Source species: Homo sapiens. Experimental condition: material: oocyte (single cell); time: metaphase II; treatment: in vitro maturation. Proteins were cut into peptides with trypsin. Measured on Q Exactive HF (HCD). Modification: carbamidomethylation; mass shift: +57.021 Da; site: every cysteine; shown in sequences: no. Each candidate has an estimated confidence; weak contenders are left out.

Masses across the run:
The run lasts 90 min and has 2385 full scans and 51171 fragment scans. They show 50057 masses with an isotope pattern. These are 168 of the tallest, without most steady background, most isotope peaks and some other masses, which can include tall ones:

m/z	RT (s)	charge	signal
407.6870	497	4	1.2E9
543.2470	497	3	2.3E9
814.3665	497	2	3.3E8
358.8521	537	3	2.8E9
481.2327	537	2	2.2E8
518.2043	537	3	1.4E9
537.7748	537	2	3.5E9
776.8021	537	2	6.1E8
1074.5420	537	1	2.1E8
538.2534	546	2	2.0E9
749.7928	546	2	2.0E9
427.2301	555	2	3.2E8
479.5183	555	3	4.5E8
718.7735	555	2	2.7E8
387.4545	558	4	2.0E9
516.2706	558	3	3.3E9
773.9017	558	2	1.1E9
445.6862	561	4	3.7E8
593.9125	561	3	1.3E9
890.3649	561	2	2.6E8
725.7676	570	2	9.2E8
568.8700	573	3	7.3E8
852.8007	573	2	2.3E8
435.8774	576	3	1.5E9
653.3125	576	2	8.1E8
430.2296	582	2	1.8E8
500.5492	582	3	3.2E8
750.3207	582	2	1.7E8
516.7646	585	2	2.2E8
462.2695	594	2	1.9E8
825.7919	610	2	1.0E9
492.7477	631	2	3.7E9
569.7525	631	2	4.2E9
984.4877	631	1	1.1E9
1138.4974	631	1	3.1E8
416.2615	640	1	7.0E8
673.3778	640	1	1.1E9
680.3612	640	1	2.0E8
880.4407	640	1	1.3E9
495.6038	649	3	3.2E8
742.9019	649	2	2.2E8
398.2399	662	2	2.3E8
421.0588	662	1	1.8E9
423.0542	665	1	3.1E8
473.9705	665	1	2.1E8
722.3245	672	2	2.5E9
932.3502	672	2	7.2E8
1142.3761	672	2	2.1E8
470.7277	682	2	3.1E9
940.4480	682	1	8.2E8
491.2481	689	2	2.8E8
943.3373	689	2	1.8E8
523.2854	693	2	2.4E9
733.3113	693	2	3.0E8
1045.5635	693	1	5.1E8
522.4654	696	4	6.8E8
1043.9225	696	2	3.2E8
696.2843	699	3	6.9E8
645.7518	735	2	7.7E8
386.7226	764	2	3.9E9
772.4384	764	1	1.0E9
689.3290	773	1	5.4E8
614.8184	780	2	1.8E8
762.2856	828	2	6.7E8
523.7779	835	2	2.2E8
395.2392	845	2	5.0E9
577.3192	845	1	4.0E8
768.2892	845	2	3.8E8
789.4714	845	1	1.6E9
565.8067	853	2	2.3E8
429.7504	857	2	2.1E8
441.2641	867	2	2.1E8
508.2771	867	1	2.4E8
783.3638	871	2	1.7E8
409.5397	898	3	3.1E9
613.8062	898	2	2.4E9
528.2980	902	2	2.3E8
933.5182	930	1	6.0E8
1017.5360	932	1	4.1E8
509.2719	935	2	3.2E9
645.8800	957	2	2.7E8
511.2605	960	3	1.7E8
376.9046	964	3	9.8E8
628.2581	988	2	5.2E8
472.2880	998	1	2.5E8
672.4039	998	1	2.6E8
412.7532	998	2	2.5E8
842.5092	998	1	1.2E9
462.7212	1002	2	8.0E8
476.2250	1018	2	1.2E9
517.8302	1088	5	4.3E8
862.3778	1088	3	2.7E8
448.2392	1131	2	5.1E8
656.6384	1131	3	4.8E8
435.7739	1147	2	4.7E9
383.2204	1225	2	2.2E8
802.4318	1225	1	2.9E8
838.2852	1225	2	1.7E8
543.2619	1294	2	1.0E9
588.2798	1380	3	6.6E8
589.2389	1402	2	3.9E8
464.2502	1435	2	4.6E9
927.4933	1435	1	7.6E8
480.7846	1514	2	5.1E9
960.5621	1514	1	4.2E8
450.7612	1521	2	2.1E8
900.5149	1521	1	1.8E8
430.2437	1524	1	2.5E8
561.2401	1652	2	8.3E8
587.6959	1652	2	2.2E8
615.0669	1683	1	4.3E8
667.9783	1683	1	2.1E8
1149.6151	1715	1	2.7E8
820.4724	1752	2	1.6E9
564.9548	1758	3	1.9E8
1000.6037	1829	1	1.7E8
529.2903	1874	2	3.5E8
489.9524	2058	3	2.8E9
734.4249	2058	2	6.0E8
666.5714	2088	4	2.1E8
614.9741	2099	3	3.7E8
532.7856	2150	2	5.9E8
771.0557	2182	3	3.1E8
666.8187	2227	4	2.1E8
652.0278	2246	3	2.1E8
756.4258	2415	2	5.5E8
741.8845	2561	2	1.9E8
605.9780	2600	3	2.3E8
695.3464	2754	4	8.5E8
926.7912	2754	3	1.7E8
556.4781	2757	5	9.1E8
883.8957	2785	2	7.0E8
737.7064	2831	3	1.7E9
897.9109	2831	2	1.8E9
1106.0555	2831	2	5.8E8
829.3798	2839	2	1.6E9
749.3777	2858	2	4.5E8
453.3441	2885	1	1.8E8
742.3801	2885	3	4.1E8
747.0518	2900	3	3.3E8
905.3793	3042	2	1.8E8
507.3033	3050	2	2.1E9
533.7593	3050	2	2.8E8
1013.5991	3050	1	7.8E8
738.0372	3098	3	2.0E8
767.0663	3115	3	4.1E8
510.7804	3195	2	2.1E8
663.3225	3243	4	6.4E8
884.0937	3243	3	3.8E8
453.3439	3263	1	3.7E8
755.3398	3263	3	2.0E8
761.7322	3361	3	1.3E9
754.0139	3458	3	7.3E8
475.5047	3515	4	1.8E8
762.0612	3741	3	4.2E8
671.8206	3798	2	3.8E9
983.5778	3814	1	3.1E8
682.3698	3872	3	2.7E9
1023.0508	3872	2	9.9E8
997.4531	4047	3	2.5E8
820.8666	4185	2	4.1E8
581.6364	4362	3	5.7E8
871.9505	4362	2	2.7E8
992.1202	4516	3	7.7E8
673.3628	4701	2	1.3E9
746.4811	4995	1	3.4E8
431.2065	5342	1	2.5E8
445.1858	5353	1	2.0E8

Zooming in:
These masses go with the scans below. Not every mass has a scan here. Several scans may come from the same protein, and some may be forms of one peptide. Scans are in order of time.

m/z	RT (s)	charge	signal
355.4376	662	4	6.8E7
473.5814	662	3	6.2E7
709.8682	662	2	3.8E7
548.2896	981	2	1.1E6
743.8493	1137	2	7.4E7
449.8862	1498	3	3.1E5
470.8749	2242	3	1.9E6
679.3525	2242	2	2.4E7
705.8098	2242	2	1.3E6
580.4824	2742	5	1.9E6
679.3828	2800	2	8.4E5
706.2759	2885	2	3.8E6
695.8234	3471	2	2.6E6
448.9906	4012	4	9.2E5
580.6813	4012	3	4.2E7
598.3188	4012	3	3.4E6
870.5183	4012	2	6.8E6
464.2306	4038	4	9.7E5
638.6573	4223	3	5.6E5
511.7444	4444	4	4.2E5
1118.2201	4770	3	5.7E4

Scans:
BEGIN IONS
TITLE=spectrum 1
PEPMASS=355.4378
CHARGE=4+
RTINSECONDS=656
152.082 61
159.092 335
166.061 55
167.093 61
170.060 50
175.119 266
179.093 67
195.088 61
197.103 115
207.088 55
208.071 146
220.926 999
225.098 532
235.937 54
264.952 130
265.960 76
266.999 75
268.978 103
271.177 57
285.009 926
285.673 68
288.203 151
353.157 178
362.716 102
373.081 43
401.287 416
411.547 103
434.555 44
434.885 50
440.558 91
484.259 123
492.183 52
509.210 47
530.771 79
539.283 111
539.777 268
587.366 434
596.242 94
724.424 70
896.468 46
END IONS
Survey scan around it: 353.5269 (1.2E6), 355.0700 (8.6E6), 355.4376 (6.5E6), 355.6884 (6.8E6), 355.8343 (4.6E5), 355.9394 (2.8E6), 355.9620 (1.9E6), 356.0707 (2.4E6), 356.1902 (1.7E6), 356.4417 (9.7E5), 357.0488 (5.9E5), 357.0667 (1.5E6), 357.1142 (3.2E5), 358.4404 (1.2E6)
Best hit: VSHQAGDHWLIR
Match confidence: very strong
Protein: Major vault protein (MVP, Q14764)
Annotated peaks: y4 = 587.37, y3 = 401.29, immonium W = 159.09, y9-NH3²⁺ = 539.78, y1 = 175.12, SHQ internal = 353.16, y2 = 288.20, y8²⁺ = 484.26, y9-H2O²⁺ = 539.28, y10³⁺ = 411.55, y5²⁺ = 362.72, y11³⁺ = 440.56, y5 = 724.42, y4-NH3²⁺ = 285.67, y2-NH3 = 271.18, y7 = 896.47

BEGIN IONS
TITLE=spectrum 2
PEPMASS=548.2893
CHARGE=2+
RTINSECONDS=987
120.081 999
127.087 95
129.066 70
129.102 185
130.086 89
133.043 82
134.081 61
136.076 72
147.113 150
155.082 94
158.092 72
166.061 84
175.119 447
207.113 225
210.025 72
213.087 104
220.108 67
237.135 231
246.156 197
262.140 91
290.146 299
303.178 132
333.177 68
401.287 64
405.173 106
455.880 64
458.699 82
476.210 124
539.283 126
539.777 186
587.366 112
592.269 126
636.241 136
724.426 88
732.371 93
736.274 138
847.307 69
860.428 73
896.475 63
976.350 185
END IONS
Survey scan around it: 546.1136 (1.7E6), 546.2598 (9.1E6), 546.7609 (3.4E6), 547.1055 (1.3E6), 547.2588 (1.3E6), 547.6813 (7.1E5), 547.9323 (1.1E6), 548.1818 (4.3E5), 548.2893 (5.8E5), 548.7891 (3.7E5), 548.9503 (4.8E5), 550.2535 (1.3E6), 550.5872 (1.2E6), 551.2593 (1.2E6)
Relative to scan 1, this peptide measures about 323.16 Da lighter. The peaks in common include scan 1's y1, y3, y4, y5 and y7.
Best hit: QAGDHWLIR
Match confidence: very strong
Protein: Major vault protein (MVP, Q14764)
Annotated peaks: y1 = 175.12, precursor-NH3²⁺ = 539.78, precursor-H2O²⁺ = 539.28, y4 = 587.37, y5 = 724.43, y1-NH3 = 158.09, y3 = 401.29, y7 = 896.48

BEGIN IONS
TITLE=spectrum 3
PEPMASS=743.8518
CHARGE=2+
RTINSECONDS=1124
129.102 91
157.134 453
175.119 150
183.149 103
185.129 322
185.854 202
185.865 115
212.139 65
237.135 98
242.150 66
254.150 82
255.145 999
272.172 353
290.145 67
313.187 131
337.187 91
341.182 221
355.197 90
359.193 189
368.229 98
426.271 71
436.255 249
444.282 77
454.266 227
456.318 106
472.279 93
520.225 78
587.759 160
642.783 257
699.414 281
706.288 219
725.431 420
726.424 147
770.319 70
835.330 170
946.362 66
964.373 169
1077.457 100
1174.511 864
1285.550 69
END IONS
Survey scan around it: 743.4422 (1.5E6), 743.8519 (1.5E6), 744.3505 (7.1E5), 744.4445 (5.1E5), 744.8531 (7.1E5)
Best hit: ALQPLEEGEDEEK
Match confidence: very strong
Protein: Major vault protein (MVP, Q14764)
Annotated peaks: y10 = 1174.51, a2 = 157.13, b2 = 185.13, y11-H2O²⁺ = 642.78, y6 = 706.29, y7 = 835.33, y8 = 964.37, y10²⁺ = 587.76, b3 = 313.19, y9 = 1077.46, y1-H2O = 129.10, y4 = 520.23, y11-NH3 = 1285.55, y8-H2O = 946.36

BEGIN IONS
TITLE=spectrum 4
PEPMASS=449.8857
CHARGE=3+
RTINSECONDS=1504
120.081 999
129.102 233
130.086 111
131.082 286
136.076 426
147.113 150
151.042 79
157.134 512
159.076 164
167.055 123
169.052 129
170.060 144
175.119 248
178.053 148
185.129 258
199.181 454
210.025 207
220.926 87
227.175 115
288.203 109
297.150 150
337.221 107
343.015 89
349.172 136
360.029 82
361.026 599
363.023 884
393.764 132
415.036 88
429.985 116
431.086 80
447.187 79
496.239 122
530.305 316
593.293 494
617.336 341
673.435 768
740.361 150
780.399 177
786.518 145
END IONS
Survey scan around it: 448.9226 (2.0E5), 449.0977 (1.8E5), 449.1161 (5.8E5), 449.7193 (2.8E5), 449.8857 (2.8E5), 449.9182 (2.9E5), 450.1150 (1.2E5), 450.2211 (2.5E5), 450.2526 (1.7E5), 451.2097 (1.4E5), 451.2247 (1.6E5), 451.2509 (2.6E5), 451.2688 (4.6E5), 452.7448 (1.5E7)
Best hit: unassigned

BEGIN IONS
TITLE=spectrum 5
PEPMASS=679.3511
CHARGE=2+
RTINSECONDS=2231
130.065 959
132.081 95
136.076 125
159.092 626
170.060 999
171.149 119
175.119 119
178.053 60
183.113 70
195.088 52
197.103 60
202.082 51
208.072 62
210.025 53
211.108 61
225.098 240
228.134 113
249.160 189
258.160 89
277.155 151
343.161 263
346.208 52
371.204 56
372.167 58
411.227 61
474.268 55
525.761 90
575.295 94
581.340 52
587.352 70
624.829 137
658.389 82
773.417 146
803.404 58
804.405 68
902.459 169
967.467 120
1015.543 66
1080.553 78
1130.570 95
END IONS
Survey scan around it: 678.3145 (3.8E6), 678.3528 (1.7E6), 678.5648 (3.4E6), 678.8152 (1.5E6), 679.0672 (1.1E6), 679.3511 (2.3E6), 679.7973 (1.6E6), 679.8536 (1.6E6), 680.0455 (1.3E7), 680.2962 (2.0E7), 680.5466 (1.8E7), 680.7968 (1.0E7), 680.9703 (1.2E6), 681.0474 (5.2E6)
Best hit: LNDLEDALQQAK
Match confidence: very strong
Protein: Keratin, type II cytoskeletal 1 (KRT1, P04264) (or a close relative), a common contaminant
Annotated peaks: b3 = 343.16, y8 = 902.46, y7 = 773.42, b2 = 228.13, y10 = 1130.57, y6 = 658.39, y5 = 587.35, y9 = 1015.54, b2-NH3 = 211.11, y4 = 474.27, y3 = 346.21

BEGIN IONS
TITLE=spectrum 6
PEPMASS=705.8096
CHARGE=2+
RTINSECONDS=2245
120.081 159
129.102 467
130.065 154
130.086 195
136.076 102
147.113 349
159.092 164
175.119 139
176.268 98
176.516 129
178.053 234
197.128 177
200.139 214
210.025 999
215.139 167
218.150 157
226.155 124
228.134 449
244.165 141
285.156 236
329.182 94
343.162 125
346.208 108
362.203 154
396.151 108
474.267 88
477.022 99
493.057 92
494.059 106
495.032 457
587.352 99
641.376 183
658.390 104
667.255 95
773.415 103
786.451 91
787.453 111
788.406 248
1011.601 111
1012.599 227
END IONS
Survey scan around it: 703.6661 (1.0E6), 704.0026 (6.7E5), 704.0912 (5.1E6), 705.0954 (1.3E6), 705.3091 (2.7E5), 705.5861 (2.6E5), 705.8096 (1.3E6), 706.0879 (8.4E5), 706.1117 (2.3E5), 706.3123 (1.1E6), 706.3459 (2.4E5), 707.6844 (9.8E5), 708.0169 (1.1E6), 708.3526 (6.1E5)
Against scan 5, this peptide measures about 52.92 Da heavier. Recurring here: that scan's b2, y3, y4, y5, y6 and y7.
Best hit: LNDLEDALQQAK and an iron(III) ion in place of three protons (+52.911 Da), position not fixed by the fragments
Match confidence: strong
Protein: Keratin, type II cytoskeletal 1 (KRT1, P04264) (or a close relative), a common contaminant
Annotated peaks: y1-H2O = 129.10, b2 = 228.13, y1 = 147.11, a2 = 200.14, y1-NH3 = 130.09, y2 = 218.15, y3 = 346.21, y6 = 658.39, y7 = 773.42, y5 = 587.35, y3-NH3 = 329.18, y4 = 474.27

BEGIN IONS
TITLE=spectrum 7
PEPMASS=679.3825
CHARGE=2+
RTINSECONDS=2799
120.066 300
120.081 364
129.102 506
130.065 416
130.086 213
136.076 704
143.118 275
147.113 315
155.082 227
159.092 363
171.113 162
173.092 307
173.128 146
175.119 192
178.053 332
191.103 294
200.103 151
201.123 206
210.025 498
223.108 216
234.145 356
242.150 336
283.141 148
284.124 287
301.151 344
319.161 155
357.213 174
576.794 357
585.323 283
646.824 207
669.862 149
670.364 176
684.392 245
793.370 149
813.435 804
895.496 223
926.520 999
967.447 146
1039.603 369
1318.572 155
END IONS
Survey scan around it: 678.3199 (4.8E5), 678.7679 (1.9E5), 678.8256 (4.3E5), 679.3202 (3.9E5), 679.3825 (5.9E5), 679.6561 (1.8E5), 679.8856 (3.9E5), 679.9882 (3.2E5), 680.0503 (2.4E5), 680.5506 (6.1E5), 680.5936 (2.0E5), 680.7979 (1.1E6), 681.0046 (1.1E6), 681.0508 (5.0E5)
Best hit: KEVEVVEIIQAT
Match confidence: very strong
Protein: Major vault protein (MVP, Q14764)
Annotated peaks: b8 = 926.52, b7 = 813.44, b9 = 1039.60, y3-H2O = 301.15, y2-H2O = 173.09, y1 = 120.07, y2 = 191.10, b5 = 585.32, b6 = 684.39, b3 = 357.21, y3 = 319.16

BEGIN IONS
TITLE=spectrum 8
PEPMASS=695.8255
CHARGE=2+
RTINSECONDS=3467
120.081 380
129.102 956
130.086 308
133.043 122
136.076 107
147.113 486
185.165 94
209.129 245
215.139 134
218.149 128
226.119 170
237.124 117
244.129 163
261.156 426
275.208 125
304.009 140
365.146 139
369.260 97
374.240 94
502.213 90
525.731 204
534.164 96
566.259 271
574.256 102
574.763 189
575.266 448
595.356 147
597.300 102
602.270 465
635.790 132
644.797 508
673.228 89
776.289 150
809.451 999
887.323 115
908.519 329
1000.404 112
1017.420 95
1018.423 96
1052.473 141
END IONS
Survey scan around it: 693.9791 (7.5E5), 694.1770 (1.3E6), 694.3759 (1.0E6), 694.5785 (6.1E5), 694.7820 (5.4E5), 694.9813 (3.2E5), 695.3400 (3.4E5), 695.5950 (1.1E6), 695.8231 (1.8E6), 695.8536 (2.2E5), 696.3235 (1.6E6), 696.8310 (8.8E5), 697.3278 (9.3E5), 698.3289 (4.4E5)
Best hit: ELPPGVEELLNK plus an iron(III) ion in place of three protons (+52.911 Da), site not determined
Match confidence: weak
Protein: Major vault protein (MVP, Q14764), if the peptide is right
Annotated peaks: y1-H2O = 129.10, y1 = 147.11, y2 = 261.16, y1-NH3 = 130.09, y10²⁺ = 574.76, y2-NH3 = 244.13, a2 = 215.14, b9 M+1 = 1018.42, b9 = 1017.42, y3 = 374.24

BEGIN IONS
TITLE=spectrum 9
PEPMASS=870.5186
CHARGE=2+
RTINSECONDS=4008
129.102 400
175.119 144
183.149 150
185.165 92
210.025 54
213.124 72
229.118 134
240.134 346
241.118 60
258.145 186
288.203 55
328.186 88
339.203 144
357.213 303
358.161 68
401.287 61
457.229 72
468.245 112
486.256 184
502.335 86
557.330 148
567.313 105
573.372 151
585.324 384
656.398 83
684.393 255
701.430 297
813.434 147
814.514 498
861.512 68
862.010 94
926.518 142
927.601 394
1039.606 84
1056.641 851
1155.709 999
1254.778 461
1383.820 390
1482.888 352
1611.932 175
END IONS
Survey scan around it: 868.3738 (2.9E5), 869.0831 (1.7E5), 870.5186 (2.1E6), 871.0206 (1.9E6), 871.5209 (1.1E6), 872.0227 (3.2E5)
Against scan 7, the neutral mass is about 382.27 Da heavier. Recurring here: scan 7's b3, b5, b6, b7, b8 and b9. Shifted by that mass: that scan's y1 to 502.34 (y4 here), y2 to 573.37 (y5 here), y3 to 701.43 (y6 here).
Best hit: KEVEVVEIIQATIIR
Match confidence: very strong
Protein: Major vault protein (MVP, Q14764)
Annotated peaks: y10 = 1155.71, y9 = 1056.64, y7 = 814.51, y11 = 1254.78, y8 = 927.60, y12 = 1383.82, b5 = 585.32, y13 = 1482.89, b2-H2O = 240.13, b3 = 357.21, y6 = 701.43, b6 = 684.39, b2 = 258.15, b4 = 486.26, y14 = 1611.93, y5 = 573.37, a5 = 557.33, b7 = 813.43, y1 = 175.12, b3-H2O = 339.20, b8 = 926.52, EV internal = 229.12, b4-H2O = 468.25, b5-H2O = 567.31, precursor-NH3²⁺ = 862.01, VEV internal = 328.19, y4 = 502.34, b9 = 1039.61, a6 = 656.40, EVEV internal = 457.23, precursor-H2O²⁺ = 861.51, EVE internal = 358.16, y3 = 401.29, b2-NH3 = 241.12, y2 = 288.20

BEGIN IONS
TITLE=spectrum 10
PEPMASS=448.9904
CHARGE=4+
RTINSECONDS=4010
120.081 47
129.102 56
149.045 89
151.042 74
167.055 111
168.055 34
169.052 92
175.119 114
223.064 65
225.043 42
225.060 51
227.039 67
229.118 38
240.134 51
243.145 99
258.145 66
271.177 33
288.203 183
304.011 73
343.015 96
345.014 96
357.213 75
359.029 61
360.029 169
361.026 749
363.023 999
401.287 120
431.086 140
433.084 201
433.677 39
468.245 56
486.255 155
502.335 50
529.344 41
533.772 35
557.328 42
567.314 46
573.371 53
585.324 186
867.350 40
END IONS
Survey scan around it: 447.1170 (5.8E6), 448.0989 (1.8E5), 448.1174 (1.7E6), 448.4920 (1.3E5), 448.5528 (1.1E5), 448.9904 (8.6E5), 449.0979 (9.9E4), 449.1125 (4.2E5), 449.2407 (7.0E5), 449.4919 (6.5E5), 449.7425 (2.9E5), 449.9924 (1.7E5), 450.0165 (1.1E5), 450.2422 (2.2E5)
Compared with scan 9, the neutral mass is about 52.91 Da heavier. Recurring here: scan 9's b3, b4, b5, y1, y2, y3, y4 and y5.
Best hit: KEVEVVEIIQATIIR plus an iron(III) ion in place of three protons (+52.911 Da), site not determined
Match confidence: strong
Protein: Major vault protein (MVP, Q14764)
Annotated peaks: b5 = 585.32, y2 = 288.20, b4 = 486.26, y3 = 401.29, y1 = 175.12, b3 = 357.21, b2 = 258.15, b4-H2O = 468.25, y5 = 573.37, b2-H2O = 240.13, y4 = 502.34, b5-H2O = 567.31, a5 = 557.33, b7²⁺ = 433.68, y2-NH3 = 271.18

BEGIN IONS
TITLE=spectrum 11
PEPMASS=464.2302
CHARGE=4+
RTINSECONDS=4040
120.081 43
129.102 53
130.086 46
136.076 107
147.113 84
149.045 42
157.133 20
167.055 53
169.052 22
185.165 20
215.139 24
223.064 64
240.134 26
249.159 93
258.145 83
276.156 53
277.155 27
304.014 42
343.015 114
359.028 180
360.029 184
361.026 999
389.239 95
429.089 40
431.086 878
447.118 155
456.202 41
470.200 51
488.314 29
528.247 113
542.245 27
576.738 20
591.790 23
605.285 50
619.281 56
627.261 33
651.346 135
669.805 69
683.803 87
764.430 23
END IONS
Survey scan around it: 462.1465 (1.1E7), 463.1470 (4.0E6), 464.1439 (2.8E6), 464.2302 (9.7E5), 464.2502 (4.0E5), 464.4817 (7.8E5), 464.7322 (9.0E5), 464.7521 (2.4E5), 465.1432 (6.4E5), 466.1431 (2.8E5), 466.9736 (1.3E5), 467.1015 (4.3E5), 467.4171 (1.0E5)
Best hit: LAQDPFPLYPGEVLEK with a calcium ion in place of two protons (+37.947 Da); the site is not settled
Match confidence: weak
Protein: Major vault protein (MVP, Q14764), if the peptide is right
Annotated peaks: immonium Y = 136.08, y3 = 389.24, y1 = 147.11, y2-H2O = 258.15, y1-H2O = 129.10, y2 = 276.16, y1-NH3 = 130.09, immonium F = 120.08, y10²⁺ = 591.79, a2 = 157.13

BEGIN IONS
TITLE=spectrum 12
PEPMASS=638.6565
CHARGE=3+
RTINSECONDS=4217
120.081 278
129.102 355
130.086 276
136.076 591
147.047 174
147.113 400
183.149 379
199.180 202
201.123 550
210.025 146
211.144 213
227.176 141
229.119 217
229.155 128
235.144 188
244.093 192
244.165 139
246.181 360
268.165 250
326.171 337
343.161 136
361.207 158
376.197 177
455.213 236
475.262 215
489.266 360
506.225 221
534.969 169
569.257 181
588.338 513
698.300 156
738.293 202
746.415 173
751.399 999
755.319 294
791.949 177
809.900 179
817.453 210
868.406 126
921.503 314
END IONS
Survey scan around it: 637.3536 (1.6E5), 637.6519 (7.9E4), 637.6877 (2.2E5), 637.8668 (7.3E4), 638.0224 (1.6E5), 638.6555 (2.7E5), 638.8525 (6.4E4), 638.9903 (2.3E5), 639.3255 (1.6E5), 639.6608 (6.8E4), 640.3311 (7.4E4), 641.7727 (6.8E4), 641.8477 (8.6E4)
Best hit: (pyro)-QAIPLDENEGIYVQDVK
Match confidence: very strong
Protein: Major vault protein (MVP, Q14764)
Annotated peaks: y6 = 751.40, immonium Y = 136.08, LD-CO internal = 201.12, y5 = 588.34, y1 = 147.11, IP-CO internal = 183.15, y2 = 246.18, y4 = 489.27, y1-H2O = 129.10, PLD internal = 326.17, y8 = 921.50, y1-NH3 = 130.09, a3 = 268.17, PLDE internal = 455.21, YVQD internal = 506.23, LD internal = 229.12, IP internal = 211.14, EN internal = 244.09, PLDEN internal = 569.26, y14²⁺ = 809.90, y3 = 361.21, PLDENE internal = 698.30, VQD internal = 343.16, y2-NH3 = 229.16

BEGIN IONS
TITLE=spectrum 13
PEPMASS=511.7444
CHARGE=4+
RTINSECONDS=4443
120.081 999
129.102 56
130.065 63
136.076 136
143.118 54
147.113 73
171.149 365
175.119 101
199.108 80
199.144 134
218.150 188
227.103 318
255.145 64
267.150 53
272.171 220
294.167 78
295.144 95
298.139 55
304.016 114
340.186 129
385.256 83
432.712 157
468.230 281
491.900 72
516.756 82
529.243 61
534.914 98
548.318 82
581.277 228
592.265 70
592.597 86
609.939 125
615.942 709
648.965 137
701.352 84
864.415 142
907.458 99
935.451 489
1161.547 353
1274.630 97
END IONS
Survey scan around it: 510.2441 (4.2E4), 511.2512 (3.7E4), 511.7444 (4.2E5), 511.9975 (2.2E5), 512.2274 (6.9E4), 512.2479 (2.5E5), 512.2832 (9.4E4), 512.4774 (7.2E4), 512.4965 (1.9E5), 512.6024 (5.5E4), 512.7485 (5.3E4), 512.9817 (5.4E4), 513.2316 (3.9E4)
Best hit: VVAGDEWLFEGPGTYIPR + a calcium ion in place of two protons (+37.947 Da) (site open)
Match confidence: weak
Protein: Major vault protein (MVP, Q14764), if the peptide is right
Annotated peaks: immonium F = 120.08, a2 = 171.15, y2 = 272.17, immonium Y = 136.08, b2 = 199.14, y1 = 175.12, y3 = 385.26, y4 = 548.32, y2-NH3 = 255.15

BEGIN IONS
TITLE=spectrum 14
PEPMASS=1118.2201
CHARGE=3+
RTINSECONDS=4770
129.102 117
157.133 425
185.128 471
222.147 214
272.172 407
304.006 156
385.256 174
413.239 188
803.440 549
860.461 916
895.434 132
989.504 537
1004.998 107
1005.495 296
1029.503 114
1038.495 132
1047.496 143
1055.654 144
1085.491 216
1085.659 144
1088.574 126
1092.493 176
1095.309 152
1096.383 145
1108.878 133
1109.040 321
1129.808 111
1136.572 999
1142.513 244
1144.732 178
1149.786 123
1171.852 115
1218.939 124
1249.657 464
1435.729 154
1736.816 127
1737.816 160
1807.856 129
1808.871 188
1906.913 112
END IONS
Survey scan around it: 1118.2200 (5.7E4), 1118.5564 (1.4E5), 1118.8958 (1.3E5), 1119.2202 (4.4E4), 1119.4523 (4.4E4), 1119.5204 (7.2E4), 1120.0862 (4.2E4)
Best hit: ALLDFEDKDGDKVVAGDEWLFEGPGTYIPR
Match confidence: strong
Protein: Major vault protein (MVP, Q14764)
Annotated peaks: y10 = 1136.57, y8 = 860.46, y7 = 803.44, y9 = 989.50, b2 = 185.13, y11 = 1249.66, a2 = 157.13, y2 = 272.17, b20²⁺ = 1109.04, y16 M+1 = 1808.87, b4 = 413.24, y3 = 385.26, y15 M+1 = 1737.82, y12 = 1435.73, b9 = 1047.50, y16-H2O²⁺ = 895.43, y16 = 1807.86, y15 = 1736.82

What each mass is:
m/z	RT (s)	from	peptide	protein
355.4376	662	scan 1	VSHQAGDHWLIR	MVP
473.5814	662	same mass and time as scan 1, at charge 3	VSHQAGDHWLIR	MVP
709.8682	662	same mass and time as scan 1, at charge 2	VSHQAGDHWLIR	MVP
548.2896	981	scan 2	QAGDHWLIR	MVP
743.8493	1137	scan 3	ALQPLEEGEDEEK	MVP
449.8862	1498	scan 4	unknown	-
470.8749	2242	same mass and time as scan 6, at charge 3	LNDLEDALQQAK plus an iron(III) ion in place of three protons (+52.911 Da), site not determined	KRT1 (or a close relative), a contaminant
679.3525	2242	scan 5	LNDLEDALQQAK	KRT1 (or a close relative), a contaminant
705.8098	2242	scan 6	LNDLEDALQQAK plus an iron(III) ion in place of three protons (+52.911 Da), site not determined	KRT1 (or a close relative), a contaminant
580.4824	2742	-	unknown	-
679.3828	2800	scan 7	KEVEVVEIIQAT	MVP
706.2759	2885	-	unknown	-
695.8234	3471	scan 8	ELPPGVEELLNK, carrying an iron(III) ion in place of three protons (+52.911 Da) at an undetermined site (only a guess)	MVP, if the peptide is right
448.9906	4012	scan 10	KEVEVVEIIQATIIR plus an iron(III) ion in place of three protons (+52.911 Da), site not determined	MVP
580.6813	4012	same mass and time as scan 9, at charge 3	KEVEVVEIIQATIIR	MVP
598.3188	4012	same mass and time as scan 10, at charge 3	KEVEVVEIIQATIIR with an iron(III) ion in place of three protons (+52.911 Da); the site is not settled	MVP
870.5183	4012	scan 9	KEVEVVEIIQATIIR	MVP
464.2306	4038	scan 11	LAQDPFPLYPGEVLEK + a calcium ion in place of two protons (+37.947 Da) (site open) (only a guess)	MVP, if the peptide is right
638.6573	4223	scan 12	(pyro)-QAIPLDENEGIYVQDVK	MVP
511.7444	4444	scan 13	VVAGDEWLFEGPGTYIPR + a calcium ion in place of two protons (+37.947 Da) (site open) (only a guess)	MVP, if the peptide is right
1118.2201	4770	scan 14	ALLDFEDKDGDKVVAGDEWLFEGPGTYIPR	MVP

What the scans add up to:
- Scans 1, 2, 3, 7, 9, 10, 12 and 14: 7 peptides of Major vault protein (MVP, Q14764). These scans cover residues 125-169, 336-360 and 378-394 of its 893 residues. Scans 8, 11 and 13 may belong here too.